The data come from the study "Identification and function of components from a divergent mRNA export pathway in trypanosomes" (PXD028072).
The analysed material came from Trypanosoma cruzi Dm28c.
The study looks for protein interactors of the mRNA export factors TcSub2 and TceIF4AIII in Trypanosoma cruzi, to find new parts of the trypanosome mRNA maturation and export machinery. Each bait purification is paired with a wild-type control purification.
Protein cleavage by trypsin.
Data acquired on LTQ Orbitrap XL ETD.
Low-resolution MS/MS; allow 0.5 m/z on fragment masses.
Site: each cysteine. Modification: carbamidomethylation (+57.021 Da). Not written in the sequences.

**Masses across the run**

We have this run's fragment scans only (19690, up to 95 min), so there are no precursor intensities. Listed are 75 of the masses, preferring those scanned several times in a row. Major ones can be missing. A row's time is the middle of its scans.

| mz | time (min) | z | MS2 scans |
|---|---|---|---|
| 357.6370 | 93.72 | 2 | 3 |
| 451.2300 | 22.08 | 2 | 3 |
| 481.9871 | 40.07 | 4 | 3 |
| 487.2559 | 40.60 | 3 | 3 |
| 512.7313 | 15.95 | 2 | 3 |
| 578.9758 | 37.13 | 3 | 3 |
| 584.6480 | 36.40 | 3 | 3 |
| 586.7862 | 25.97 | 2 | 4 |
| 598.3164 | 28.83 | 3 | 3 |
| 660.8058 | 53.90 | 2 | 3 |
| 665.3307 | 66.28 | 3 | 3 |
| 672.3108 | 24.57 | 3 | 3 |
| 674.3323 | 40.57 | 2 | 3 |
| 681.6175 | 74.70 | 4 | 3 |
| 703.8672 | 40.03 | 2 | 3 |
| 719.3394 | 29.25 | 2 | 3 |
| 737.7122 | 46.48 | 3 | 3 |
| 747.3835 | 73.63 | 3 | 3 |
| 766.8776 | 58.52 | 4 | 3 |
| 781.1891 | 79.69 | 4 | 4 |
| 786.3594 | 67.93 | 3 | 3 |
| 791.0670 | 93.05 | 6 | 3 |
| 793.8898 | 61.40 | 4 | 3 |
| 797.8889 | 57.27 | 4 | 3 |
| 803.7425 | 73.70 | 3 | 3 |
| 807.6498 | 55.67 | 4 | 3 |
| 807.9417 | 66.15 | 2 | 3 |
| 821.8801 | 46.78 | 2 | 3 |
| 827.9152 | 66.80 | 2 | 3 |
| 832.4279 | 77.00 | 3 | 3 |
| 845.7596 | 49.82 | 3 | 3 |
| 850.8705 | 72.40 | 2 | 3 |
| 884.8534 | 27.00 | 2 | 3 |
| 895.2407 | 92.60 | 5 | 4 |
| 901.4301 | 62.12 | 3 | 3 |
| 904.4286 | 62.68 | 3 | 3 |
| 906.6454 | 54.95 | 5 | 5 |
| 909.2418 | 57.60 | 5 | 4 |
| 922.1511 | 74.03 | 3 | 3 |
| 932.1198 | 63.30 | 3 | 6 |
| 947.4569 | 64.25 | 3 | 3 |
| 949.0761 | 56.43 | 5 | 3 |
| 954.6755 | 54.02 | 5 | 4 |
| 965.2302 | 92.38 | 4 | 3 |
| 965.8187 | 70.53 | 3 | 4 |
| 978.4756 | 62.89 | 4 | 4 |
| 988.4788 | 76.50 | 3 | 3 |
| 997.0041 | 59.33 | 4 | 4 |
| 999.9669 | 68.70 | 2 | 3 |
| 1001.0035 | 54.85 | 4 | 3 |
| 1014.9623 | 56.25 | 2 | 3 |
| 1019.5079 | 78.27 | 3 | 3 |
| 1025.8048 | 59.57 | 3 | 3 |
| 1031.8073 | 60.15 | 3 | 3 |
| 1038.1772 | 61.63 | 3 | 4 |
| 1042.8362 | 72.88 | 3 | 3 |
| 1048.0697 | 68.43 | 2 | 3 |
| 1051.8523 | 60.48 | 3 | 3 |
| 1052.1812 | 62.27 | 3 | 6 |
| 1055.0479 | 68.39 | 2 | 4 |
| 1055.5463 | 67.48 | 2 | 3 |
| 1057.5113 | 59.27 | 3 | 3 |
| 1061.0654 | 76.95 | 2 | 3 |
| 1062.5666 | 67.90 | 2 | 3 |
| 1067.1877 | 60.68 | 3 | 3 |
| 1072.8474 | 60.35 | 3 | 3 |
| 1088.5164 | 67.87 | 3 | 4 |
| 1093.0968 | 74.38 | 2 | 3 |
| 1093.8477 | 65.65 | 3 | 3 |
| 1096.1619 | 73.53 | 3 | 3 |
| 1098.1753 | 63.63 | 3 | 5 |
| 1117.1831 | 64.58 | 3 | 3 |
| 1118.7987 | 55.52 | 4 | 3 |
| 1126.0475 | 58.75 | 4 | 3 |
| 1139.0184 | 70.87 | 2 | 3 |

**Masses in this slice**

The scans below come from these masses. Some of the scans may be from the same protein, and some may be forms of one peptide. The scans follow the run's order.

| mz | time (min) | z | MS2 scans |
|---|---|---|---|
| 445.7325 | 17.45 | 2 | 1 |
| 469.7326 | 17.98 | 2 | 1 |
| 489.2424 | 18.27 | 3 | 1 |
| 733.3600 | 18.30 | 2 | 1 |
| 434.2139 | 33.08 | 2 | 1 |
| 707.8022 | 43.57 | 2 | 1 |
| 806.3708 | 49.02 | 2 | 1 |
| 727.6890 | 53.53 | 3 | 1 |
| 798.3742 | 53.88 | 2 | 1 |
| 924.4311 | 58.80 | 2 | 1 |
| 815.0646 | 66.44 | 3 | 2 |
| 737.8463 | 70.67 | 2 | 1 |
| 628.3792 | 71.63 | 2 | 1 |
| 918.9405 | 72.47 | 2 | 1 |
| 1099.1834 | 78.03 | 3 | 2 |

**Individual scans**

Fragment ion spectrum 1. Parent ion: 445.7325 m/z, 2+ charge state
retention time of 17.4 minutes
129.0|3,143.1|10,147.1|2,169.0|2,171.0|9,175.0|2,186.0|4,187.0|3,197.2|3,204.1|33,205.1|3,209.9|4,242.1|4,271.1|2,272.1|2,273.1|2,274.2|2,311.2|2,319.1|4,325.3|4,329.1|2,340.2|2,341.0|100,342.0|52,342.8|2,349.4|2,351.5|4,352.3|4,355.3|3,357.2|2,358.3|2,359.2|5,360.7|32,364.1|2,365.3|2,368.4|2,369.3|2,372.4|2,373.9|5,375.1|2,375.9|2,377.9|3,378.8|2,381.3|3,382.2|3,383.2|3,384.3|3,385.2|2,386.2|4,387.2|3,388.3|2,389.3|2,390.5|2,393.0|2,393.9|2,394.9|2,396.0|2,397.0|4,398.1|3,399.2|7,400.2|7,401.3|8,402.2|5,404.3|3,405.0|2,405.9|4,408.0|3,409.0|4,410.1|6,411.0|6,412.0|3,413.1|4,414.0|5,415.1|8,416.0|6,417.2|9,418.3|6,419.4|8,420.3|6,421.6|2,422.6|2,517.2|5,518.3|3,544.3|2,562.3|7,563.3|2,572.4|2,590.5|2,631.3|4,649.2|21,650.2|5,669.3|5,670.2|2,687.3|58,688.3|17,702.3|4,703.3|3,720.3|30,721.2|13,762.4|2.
Interpretation: GLASDKDGK (0.99)
Source protein: Flagellar calcium-binding protein (FCABP, P07749)
Annotation: 129.0 -> y1-H2O, 143.1 -> a2, 171.0 -> b2, 186.0 -> y2-H2O, 204.1 -> y2, 242.1 -> b3, 319.1 -> y3, 360.7 -> y7(2+), 417.2 -> y8(2+), 631.3 -> y6-H2O, 649.2 -> y6, 650.2 -> y6 M+1, 669.3 -> b7-H2O, 687.3 -> b7, 688.3 -> b7 M+1, 702.3 -> y7-H2O, 720.3 -> y7, 721.2 -> y7 M+1

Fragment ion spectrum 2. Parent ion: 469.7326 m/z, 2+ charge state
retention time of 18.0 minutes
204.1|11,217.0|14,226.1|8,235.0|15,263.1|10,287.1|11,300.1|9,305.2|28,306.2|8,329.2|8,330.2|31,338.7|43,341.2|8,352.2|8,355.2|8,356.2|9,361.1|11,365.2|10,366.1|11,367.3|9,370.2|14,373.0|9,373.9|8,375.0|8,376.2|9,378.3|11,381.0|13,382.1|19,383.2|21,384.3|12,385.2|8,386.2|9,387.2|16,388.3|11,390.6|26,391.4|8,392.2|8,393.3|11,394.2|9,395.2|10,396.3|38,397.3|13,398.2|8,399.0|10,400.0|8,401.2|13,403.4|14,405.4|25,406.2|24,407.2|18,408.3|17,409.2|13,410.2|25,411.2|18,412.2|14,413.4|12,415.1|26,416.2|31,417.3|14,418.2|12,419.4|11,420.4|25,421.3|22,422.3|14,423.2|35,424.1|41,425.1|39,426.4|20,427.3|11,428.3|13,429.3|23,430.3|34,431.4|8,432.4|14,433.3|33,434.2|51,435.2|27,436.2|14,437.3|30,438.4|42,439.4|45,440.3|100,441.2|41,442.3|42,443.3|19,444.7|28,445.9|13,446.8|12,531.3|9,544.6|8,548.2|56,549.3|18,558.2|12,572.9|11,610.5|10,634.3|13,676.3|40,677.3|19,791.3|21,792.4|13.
Interpretation: FDKNETGK (0.99)
Source protein: Flagellar calcium-binding protein (FCABP, P07749)
Annotation: 204.1 -> y2, 235.0 -> a2, 263.1 -> b2, 305.2 -> y3, 338.7 -> y6(2+), 373.0 -> b3-H2O, 396.3 -> y7(2+), 434.2 -> y4, 548.2 -> y5, 549.3 -> y5 M+1, 634.3 -> b5, 676.3 -> y6, 677.3 -> y6 M+1, 791.3 -> y7

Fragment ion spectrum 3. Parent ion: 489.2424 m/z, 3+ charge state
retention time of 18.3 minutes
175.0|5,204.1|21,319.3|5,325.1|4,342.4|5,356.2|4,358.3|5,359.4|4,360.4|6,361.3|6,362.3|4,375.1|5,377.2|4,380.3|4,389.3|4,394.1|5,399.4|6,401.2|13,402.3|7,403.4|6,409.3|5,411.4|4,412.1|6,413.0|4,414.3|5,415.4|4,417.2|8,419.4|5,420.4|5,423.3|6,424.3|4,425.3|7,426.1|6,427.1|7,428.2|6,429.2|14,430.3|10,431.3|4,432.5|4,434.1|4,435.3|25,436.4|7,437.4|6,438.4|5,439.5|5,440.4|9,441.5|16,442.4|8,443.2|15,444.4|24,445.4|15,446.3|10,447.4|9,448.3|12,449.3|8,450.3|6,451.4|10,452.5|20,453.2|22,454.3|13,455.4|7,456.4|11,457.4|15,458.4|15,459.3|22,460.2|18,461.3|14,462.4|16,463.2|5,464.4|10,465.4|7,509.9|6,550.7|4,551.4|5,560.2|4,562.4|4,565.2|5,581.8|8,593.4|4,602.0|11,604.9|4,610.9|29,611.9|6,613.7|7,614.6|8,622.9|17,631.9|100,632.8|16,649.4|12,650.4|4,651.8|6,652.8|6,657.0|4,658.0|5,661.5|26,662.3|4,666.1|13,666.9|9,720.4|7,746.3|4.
Compared with scan 1, this peptide measures about 575.25 Da heavier. Recurring here: that scan's y2, y6 and y7. Shifted by that mass: scan 1's b2 to 746.3 (b8 here).
Interpretation: GSTSDKGLASDKDGK (0.99)
Source protein: Flagellar calcium-binding protein (FCABP, P07749)
Annotation: 204.1 -> y2, 429.2 -> y4-H2O, 441.5 -> y13(3+), 448.3 -> b5, 453.2 -> b10(2+), 562.4 -> y5, 610.9 -> y12(2+), 622.9 -> b13-H2O(2+), 631.9 -> b13(2+), 649.4 -> y6, 650.4 -> y6 M+1, 661.5 -> y13(2+), 720.4 -> y7, 746.3 -> b8

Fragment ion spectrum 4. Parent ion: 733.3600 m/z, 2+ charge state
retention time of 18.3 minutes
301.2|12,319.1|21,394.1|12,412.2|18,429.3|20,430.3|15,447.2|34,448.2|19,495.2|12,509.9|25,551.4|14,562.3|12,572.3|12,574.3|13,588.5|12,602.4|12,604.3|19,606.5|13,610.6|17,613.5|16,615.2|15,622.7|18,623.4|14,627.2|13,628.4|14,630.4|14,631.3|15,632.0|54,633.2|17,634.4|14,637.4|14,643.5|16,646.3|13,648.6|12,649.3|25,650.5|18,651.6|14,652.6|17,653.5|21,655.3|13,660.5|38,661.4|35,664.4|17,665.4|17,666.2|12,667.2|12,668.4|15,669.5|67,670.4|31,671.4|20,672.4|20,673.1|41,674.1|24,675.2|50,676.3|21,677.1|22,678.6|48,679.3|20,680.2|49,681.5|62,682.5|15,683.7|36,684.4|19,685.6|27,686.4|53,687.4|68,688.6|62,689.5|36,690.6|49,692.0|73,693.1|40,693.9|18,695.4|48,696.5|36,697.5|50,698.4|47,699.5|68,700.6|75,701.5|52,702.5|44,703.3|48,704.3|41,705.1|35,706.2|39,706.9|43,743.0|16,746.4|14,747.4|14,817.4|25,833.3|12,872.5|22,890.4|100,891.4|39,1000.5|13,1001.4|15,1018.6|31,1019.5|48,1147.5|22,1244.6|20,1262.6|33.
The same neutral mass as scan 3, at another charge and at about the same time. Recurring here: that scan's b8, y5 and y6.
Interpretation: GSTSDKGLASDKDGK (0.99)
Source protein: Flagellar calcium-binding protein (FCABP, P07749)
Annotation: 301.2 -> y3-H2O, 319.1 -> y3, 429.3 -> y4-H2O, 447.2 -> y4, 509.9 -> y10(2+), 562.3 -> y5, 615.2 -> b7-H2O, 631.3 -> y6-H2O, 649.3 -> y6, 746.4 -> b8, 817.4 -> b9, 833.3 -> y8, 872.5 -> y9-H2O, 890.4 -> y9, 891.4 -> y9 M+1, 1000.5 -> y10-H2O, 1018.6 -> y10, 1019.5 -> b11, 1147.5 -> b12, 1244.6 -> b13-H2O, 1262.6 -> b13

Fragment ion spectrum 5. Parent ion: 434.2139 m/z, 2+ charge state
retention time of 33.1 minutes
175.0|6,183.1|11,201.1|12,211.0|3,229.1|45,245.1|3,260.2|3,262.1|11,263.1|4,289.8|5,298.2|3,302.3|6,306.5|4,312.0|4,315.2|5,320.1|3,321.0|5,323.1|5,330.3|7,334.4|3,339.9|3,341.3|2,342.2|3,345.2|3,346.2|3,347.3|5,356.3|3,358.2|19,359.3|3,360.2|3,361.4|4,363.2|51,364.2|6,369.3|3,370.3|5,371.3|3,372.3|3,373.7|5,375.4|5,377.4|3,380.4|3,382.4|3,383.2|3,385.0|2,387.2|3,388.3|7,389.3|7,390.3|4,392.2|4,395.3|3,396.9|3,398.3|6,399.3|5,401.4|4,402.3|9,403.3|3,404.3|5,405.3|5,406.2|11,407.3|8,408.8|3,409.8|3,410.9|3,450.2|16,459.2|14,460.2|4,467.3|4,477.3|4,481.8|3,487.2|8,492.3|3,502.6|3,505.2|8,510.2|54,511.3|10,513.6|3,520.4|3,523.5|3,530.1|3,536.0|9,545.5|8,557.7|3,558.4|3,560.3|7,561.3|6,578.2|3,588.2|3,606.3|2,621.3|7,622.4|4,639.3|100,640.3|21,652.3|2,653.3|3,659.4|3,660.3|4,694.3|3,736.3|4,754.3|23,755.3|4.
Interpretation: LDEFTSR (0.99)
Source protein: a variant or close relative of Flagellar calcium-binding protein (FCABP, P07749)
Annotation: 175.0 -> y1, 201.1 -> a2, 229.1 -> b2, 262.1 -> y2, 358.2 -> b3, 359.3 -> b3 M+1, 363.2 -> y3, 364.2 -> y3 M+1, 487.2 -> b4-H2O, 492.3 -> y4-H2O, 505.2 -> b4, 510.2 -> y4, 511.3 -> y4 M+1, 588.2 -> b5-H2O, 606.3 -> b5, 621.3 -> y5-H2O, 622.4 -> y5-H2O M+1, 639.3 -> y5, 640.3 -> y5 M+1, 736.3 -> y6-H2O, 754.3 -> y6, 755.3 -> y6 M+1

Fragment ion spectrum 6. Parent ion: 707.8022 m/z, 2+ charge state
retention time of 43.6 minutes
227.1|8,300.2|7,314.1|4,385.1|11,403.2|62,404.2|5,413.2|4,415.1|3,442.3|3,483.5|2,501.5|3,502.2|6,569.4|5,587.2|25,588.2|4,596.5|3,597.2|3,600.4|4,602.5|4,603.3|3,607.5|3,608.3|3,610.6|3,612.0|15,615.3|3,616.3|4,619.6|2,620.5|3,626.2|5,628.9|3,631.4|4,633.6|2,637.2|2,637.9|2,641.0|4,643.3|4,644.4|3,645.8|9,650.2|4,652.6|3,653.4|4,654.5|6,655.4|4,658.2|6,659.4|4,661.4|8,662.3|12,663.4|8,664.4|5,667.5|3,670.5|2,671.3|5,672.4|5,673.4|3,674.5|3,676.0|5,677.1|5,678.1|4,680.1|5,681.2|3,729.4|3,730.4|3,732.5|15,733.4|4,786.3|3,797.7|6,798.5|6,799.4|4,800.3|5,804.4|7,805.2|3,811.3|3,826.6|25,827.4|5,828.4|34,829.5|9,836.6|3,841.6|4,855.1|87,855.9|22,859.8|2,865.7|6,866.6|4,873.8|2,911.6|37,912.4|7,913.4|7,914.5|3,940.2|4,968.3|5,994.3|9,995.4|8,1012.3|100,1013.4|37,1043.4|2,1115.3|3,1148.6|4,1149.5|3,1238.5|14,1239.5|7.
Interpretation: LDADGDPDNVPESA (0.99)
Source protein: Flagellar calcium-binding protein (FCABP, P07749)
Annotation: 300.2 -> b3, 385.1 -> y4-H2O, 403.2 -> y4, 404.2 -> y4 M+1, 415.1 -> b4, 502.2 -> y5, 587.2 -> b6, 588.2 -> b6 M+1, 616.3 -> y6, 811.3 -> y8-NH3, 828.4 -> y8, 829.5 -> y8 M+1, 913.4 -> b9, 914.5 -> b9 M+1, 994.3 -> b10-H2O, 1012.3 -> b10, 1013.4 -> b10 M+1, 1238.5 -> b12, 1239.5 -> b12 M+1

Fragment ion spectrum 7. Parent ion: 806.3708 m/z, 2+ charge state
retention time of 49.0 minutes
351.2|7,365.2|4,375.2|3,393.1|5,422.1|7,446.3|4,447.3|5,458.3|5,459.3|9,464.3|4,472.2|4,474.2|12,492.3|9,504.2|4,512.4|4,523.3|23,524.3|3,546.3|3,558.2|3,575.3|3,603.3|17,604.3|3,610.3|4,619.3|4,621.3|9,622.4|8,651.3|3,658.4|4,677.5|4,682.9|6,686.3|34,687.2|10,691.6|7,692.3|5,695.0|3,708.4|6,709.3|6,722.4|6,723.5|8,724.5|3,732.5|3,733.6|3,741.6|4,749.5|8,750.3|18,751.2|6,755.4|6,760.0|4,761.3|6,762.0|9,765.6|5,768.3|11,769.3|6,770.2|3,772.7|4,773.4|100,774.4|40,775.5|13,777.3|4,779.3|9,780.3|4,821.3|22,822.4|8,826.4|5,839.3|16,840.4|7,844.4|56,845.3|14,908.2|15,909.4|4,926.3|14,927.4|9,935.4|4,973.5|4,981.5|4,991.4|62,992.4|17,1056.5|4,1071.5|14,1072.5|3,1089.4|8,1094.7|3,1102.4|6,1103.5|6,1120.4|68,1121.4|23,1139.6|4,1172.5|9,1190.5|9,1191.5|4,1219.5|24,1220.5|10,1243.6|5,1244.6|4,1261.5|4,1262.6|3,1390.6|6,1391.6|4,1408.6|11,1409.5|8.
Interpretation: GTAYVEFASYTAM(ox)GK (0.99)
Source protein: RRM domain-containing protein (C4B63_32g272, A0A2V2VAH9)
Annotation: 351.2 -> y3, 365.2 -> a4, 375.2 -> b4-H2O, 393.1 -> b4, 422.1 -> y4, 464.3 -> a5, 474.2 -> b5-H2O, 492.3 -> b5, 523.3 -> y5, 524.3 -> y5 M+1, 603.3 -> b6-H2O, 604.3 -> b6-H2O M+1, 621.3 -> b6, 686.3 -> y6, 687.2 -> y6 M+1, 750.3 -> b7-H2O, 751.2 -> b7-H2O M+1, 755.4 -> y7-H2O, 768.3 -> b7, 769.3 -> b7 M+1, 773.4 -> y7, 774.4 -> y7 M+1, 821.3 -> b8-H2O, 822.4 -> b8-H2O M+1, 826.4 -> y8-H2O, 839.3 -> b8, 840.4 -> b8 M+1, 844.4 -> y8, 845.3 -> y8 M+1, 926.3 -> b9, 927.4 -> b9 M+1, 973.5 -> y9-H2O, 991.4 -> y9, 992.4 -> y9 M+1, 1071.5 -> b10-H2O, 1072.5 -> b10-H2O M+1, 1089.4 -> b10, 1102.4 -> y10-H2O, 1120.4 -> y10, 1121.4 -> y10 M+1, 1172.5 -> b11-H2O, 1190.5 -> b11, 1191.5 -> b11 M+1, 1219.5 -> y11, 1220.5 -> y11 M+1, 1243.6 -> b12-H2O, 1244.6 -> b12-H2O M+1, 1261.5 -> b12, 1262.6 -> b12 M+1, 1390.6 -> b13-H2O, 1391.6 -> b13-H2O M+1, 1408.6 -> b13, 1409.5 -> b13 M+1

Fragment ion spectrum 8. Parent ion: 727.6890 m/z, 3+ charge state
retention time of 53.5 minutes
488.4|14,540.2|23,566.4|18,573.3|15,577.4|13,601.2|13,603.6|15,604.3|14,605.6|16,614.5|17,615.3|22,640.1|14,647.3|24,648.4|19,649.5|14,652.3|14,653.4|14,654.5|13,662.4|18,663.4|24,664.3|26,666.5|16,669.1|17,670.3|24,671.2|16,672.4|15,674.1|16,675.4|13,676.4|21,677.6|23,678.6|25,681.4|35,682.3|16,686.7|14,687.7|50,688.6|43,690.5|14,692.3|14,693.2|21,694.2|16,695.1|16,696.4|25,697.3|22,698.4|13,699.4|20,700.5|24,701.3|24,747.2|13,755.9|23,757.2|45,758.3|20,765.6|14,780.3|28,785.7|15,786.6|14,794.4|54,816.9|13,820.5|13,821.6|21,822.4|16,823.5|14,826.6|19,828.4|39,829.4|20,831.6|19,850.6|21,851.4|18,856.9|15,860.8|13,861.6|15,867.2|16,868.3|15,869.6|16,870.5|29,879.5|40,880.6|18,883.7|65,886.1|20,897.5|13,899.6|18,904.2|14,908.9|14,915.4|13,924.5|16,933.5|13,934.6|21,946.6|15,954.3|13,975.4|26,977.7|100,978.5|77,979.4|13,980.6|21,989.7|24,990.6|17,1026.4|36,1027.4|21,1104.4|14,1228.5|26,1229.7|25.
Interpretation: GTGELKGTAYVEFASYTAMGK (0.45)
Source protein: RRM domain-containing protein (C4B63_32g272, A0A2V2VAH9), if the peptide is right
Annotation: 670.3 -> y6, 757.2 -> y7, 758.3 -> y7 M+1, 828.4 -> y8, 829.4 -> y8 M+1, 879.5 -> b17-H2O(2+), 975.4 -> y9, 989.7 -> b19(2+), 1104.4 -> y10

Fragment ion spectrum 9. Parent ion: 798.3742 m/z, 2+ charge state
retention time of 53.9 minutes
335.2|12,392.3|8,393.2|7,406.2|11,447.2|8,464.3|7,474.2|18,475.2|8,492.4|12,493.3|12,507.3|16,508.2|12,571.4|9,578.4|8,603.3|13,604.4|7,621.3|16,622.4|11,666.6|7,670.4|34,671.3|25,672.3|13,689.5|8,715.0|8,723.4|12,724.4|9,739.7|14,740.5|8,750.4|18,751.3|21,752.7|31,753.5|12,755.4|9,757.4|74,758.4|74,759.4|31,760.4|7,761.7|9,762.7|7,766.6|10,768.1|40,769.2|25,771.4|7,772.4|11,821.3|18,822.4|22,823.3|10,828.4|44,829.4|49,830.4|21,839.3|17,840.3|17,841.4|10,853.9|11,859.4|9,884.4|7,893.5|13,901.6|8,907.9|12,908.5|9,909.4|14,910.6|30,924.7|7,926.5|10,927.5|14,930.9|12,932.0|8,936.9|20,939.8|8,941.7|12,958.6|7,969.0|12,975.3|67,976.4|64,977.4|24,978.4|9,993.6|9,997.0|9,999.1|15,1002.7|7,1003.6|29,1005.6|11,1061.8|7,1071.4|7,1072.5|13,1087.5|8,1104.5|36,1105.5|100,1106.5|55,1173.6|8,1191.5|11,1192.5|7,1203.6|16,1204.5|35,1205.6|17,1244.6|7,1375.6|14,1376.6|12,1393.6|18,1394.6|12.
Compared with scan 7, this peptide measures about 15.99 Da lighter. Recurring here: scan 7's b5, b6, b7, b8 and b9. Shifted by that mass: scan 7's y3 to 335.2, y4 to 406.2, y5 to 507.3, y6 to 670.4, y7 to 757.4.
Interpretation: GTAYVEFASYTAMGK (0.99)
Source protein: RRM domain-containing protein (C4B63_32g272, A0A2V2VAH9)
Annotation: 335.2 -> y3, 406.2 -> y4, 464.3 -> a5, 474.2 -> b5-H2O, 492.4 -> b5, 507.3 -> y5, 603.3 -> b6-H2O, 621.3 -> b6, 670.4 -> y6, 750.4 -> b7-H2O, 757.4 -> y7, 768.1 -> b7, 769.2 -> b7 M+1, 821.3 -> b8-H2O, 828.4 -> y8, 839.3 -> b8, 926.5 -> b9, 958.6 -> y9-NH3, 975.3 -> y9, 1071.4 -> b10-H2O, 1087.5 -> y10-NH3, 1104.5 -> y10, 1203.6 -> y11

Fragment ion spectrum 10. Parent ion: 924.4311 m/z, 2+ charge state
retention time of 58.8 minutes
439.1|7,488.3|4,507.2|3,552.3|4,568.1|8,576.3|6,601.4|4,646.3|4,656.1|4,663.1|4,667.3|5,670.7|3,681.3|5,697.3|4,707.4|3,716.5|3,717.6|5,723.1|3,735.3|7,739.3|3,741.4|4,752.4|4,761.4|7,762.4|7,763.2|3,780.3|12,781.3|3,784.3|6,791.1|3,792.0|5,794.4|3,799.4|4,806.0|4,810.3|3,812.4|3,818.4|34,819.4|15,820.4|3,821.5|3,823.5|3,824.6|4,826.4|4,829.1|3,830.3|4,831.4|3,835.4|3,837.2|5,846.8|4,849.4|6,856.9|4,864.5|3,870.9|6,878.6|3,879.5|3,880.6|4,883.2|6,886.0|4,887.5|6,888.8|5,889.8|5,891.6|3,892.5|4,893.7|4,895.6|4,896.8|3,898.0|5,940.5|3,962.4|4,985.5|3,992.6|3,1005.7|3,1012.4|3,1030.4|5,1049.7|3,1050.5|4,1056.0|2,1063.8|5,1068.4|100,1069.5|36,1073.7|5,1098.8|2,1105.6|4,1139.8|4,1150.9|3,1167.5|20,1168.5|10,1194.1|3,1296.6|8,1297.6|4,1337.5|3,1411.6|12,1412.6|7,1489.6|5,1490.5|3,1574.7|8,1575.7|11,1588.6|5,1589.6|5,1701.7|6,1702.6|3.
Interpretation: LCYDEVYSGCLEVLK (0.99)
Source protein: a variant or close relative of Flagellar calcium-binding protein (FCABP, P07749)
Annotation: 488.3 -> y4, 552.3 -> b4, 601.4 -> y5, 681.3 -> b5, 752.4 -> a6, 761.4 -> y6, 780.3 -> b6, 781.3 -> b6 M+1, 818.4 -> y7, 819.4 -> y7 M+1, 1012.4 -> b8-H2O, 1030.4 -> b8, 1050.5 -> y9-H2O, 1068.4 -> y9, 1069.5 -> y9 M+1, 1167.5 -> y10, 1168.5 -> y10 M+1, 1296.6 -> y11, 1297.6 -> y11 M+1, 1411.6 -> y12, 1412.6 -> y12 M+1, 1489.6 -> b12, 1490.5 -> b12 M+1, 1574.7 -> y13, 1588.6 -> b13, 1589.6 -> b13 M+1, 1701.7 -> b14, 1702.6 -> b14 M+1

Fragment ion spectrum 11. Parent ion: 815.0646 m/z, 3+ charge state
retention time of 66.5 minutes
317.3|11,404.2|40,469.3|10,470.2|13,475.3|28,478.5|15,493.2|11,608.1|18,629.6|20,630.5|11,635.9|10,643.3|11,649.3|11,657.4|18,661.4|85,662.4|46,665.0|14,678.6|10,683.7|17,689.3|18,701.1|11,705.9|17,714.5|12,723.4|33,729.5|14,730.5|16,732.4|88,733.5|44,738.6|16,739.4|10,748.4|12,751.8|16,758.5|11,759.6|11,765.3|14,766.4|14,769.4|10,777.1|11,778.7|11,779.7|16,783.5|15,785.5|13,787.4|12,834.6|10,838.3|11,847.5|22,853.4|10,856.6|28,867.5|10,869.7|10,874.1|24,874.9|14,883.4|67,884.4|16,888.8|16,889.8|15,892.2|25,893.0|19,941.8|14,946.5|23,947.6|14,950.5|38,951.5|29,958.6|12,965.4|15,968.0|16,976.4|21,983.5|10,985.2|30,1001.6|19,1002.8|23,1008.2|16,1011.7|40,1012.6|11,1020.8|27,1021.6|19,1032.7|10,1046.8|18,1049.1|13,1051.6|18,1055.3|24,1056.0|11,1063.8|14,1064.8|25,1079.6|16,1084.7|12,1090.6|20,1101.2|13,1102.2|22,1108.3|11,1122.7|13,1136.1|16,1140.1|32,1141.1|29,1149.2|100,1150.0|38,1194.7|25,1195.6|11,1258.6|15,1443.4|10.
Interpretation: ELDKNGTGSVTFDEFAAWASAVK (0.50) or EIDKNGTGSVTFDEFAAWASAVK (0.50)
Source protein: Flagellar calcium-binding protein (FCABP, P07749)
Annotation for the first candidate: 317.3 -> y3, 404.2 -> y4, 475.3 -> y5, 657.4 -> b6, 661.4 -> y6, 662.4 -> y6 M+1, 714.5 -> y7-H2O, 732.4 -> y7, 733.5 -> y7 M+1, 758.5 -> b7, 787.4 -> a8, 856.6 -> b16(2+), 892.2 -> b17(2+), 950.5 -> y9, 951.5 -> y9 M+1, 983.5 -> b10-H2O, 985.2 -> b18(2+), 1001.6 -> b10, 1011.7 -> b19-H2O(2+), 1020.8 -> b19(2+), 1079.6 -> y10, 1101.2 -> y21(2+), 1140.1 -> b22-H2O(2+), 1149.2 -> b22(2+), 1194.7 -> y11, 1195.6 -> y11 M+1

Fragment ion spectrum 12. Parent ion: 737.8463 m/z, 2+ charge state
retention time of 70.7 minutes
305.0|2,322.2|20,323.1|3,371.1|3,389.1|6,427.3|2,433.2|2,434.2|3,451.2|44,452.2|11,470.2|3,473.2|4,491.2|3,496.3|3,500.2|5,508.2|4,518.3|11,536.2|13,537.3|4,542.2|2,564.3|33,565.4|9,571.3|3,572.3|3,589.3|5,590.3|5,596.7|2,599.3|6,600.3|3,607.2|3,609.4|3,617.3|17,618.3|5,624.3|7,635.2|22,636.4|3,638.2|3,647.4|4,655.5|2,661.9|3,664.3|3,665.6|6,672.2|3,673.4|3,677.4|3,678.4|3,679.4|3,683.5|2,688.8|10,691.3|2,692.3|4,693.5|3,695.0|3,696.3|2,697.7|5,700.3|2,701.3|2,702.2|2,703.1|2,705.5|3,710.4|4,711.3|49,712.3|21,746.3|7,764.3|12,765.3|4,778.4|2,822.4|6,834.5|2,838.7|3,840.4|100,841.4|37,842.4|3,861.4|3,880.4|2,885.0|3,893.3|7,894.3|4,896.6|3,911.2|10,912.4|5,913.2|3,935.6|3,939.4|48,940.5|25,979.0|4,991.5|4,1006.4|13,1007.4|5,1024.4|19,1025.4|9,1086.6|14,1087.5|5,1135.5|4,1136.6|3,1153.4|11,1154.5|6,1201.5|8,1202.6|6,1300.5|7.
Interpretation: GSEDFVEFLEFR (0.99)
Source protein: Flagellar calcium-binding protein (FCABP, P07749)
Annotation: 322.2 -> y2, 371.1 -> b4-H2O, 389.1 -> b4, 434.2 -> y3-NH3, 451.2 -> y3, 452.2 -> y3 M+1, 508.2 -> a5, 518.3 -> b5-H2O, 536.2 -> b5, 537.3 -> b5 M+1, 564.3 -> y4, 565.4 -> y4 M+1, 617.3 -> b6-H2O, 618.3 -> b6-H2O M+1, 635.2 -> b6, 636.4 -> b6 M+1, 711.3 -> y5, 712.3 -> y5 M+1, 746.3 -> b7-H2O, 764.3 -> b7, 765.3 -> b7 M+1, 822.4 -> y6-H2O, 840.4 -> y6, 841.4 -> y6 M+1, 893.3 -> b8-H2O, 894.3 -> b8-H2O M+1, 911.2 -> b8, 912.4 -> b8 M+1, 939.4 -> y7, 940.5 -> y7 M+1, 1006.4 -> b9-H2O, 1007.4 -> b9-H2O M+1, 1024.4 -> b9, 1025.4 -> b9 M+1, 1086.6 -> y8, 1087.5 -> y8 M+1, 1135.5 -> b10-H2O, 1136.6 -> b10-H2O M+1, 1153.4 -> b10, 1154.5 -> b10 M+1, 1201.5 -> y9, 1202.6 -> y9 M+1, 1300.5 -> b11

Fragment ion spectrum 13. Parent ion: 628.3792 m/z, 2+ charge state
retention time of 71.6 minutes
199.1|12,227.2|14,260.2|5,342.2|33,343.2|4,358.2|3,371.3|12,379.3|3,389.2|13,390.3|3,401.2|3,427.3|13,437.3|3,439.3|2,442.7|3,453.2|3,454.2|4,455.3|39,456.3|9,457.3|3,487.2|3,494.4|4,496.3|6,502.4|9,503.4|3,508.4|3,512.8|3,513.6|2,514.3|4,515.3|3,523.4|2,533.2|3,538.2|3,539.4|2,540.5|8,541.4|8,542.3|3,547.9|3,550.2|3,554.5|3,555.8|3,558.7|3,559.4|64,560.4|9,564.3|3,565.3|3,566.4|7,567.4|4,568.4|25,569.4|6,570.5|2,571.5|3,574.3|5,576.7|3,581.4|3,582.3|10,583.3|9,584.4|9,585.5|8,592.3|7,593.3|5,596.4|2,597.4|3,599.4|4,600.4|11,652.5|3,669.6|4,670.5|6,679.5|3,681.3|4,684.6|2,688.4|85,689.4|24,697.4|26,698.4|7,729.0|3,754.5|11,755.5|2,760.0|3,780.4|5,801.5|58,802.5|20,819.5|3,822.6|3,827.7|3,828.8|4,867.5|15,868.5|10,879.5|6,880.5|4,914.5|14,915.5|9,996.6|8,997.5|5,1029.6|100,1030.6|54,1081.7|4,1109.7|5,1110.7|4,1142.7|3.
Interpretation: LIDLLEGLELK (0.99)
Source protein: Uncharacterized protein (TCDM_02804, V5BKV3)
Annotation: 199.1 -> a2, 227.2 -> b2, 260.2 -> y2, 342.2 -> b3, 371.3 -> y3-H2O, 389.2 -> y3, 390.3 -> y3 M+1, 427.3 -> a4, 437.3 -> b4-H2O, 455.3 -> b4, 456.3 -> b4 M+1, 502.4 -> y4, 503.4 -> y4 M+1, 559.4 -> y5, 560.4 -> y5 M+1, 568.4 -> b5, 569.4 -> b5 M+1, 679.5 -> b6-H2O, 688.4 -> y6, 689.4 -> y6 M+1, 697.4 -> b6, 698.4 -> b6 M+1, 754.5 -> b7, 755.5 -> b7 M+1, 801.5 -> y7, 802.5 -> y7 M+1, 867.5 -> b8, 868.5 -> b8 M+1, 914.5 -> y8, 915.5 -> y8 M+1, 996.6 -> b9, 997.5 -> b9 M+1, 1029.6 -> y9, 1030.6 -> y9 M+1, 1081.7 -> a10, 1109.7 -> b10, 1110.7 -> b10 M+1, 1142.7 -> y10

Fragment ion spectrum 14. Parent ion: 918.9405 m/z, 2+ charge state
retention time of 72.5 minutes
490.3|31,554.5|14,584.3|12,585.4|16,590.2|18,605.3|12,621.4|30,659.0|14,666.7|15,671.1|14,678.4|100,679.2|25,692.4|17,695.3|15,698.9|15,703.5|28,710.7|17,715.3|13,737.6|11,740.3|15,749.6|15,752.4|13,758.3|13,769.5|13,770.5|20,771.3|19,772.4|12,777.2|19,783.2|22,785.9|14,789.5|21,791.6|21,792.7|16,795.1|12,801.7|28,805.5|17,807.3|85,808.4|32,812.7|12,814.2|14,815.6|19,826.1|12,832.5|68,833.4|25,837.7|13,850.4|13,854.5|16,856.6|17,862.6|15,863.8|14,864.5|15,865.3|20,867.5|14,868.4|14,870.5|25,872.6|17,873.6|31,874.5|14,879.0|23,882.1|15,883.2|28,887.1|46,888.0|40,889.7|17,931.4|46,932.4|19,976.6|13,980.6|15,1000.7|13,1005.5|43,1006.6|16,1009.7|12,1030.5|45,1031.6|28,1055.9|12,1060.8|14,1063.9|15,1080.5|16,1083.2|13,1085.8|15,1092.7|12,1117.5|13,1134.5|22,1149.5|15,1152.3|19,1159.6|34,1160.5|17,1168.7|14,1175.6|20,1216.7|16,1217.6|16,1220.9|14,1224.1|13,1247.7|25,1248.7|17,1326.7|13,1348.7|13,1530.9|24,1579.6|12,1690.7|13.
Interpretation: no reliable match

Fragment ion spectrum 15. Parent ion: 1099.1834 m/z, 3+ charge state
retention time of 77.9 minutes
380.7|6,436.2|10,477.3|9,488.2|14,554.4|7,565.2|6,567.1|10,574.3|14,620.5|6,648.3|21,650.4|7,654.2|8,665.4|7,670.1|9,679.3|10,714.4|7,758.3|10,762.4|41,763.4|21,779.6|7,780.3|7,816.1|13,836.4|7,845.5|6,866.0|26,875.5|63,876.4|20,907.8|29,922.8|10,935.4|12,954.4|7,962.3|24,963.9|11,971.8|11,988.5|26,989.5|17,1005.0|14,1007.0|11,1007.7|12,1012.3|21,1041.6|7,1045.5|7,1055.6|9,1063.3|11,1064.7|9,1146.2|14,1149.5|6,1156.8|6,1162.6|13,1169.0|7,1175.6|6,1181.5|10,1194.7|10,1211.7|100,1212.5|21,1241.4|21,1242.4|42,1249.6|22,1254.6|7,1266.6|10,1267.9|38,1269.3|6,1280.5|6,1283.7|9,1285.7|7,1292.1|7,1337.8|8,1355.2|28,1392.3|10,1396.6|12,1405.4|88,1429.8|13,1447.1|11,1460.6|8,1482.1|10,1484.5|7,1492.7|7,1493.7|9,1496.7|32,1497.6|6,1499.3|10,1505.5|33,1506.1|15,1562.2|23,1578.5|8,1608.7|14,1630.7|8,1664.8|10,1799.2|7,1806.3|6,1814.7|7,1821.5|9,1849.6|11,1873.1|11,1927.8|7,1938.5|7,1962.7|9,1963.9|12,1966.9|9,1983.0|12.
Interpretation: GENGGPTTTPEELAQFFADCGQILNCTVLR (0.90)
Source protein: RRM domain-containing protein (C4B63_32g272, A0A2V2VAH9)
Annotation: 488.2 -> y4, 648.3 -> y5, 714.4 -> b8, 762.4 -> y6, 763.4 -> y6 M+1, 875.5 -> y7, 876.4 -> y7 M+1, 907.8 -> y15(2+), 971.8 -> y16(2+), 988.5 -> y8, 989.5 -> y8 M+1, 1007.0 -> y17(2+), 1041.6 -> b11, 1241.4 -> y21(2+), 1267.9 -> b24(2+), 1283.7 -> b13, 1292.1 -> y22(2+), 1962.7 -> b19

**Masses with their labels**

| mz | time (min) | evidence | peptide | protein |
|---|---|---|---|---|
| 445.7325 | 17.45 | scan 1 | GLASDKDGK | FCABP |
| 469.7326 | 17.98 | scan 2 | FDKNETGK | FCABP |
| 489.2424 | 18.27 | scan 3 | GSTSDKGLASDKDGK | FCABP |
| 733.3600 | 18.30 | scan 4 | GSTSDKGLASDKDGK | FCABP |
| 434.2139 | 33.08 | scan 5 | LDEFTSR | a variant or close relative of FCABP |
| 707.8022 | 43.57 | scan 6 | LDADGDPDNVPESA | FCABP |
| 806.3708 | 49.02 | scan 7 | GTAYVEFASYTAM(ox)GK | RRM domain-containing protein (A0A2V2VAH9) |
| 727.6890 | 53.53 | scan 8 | GTGELKGTAYVEFASYTAMGK (only a guess) | RRM domain-containing protein (A0A2V2VAH9), if the peptide is right |
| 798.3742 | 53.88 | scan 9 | GTAYVEFASYTAMGK | RRM domain-containing protein (A0A2V2VAH9) |
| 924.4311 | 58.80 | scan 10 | LCYDEVYSGCLEVLK | a variant or close relative of FCABP |
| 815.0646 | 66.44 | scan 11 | ELDKNGTGSVTFDEFAAWASAVK (I or L uncertain) | FCABP |
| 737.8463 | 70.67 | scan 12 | GSEDFVEFLEFR | FCABP |
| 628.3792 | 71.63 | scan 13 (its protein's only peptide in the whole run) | LIDLLEGLELK | Uncharacterized protein (V5BKV3) (rests on one peptide) |
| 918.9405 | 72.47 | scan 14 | not assigned | - |
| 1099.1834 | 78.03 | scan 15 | GENGGPTTTPEELAQFFADCGQILNCTVLR | RRM domain-containing protein (A0A2V2VAH9) |

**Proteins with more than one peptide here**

- Scans 1, 2, 3, 4, 5, 6, 10, 11 and 12: 8 peptides of Flagellar calcium-binding protein (FCABP, P07749) or of its close relatives.
- Scans 7, 9 and 15: 2 peptides of RRM domain-containing protein (C4B63_32g272, A0A2V2VAH9). These scans cover residues 112-141 and 150-164 of its 182 residues. Scan 8 may belong here too.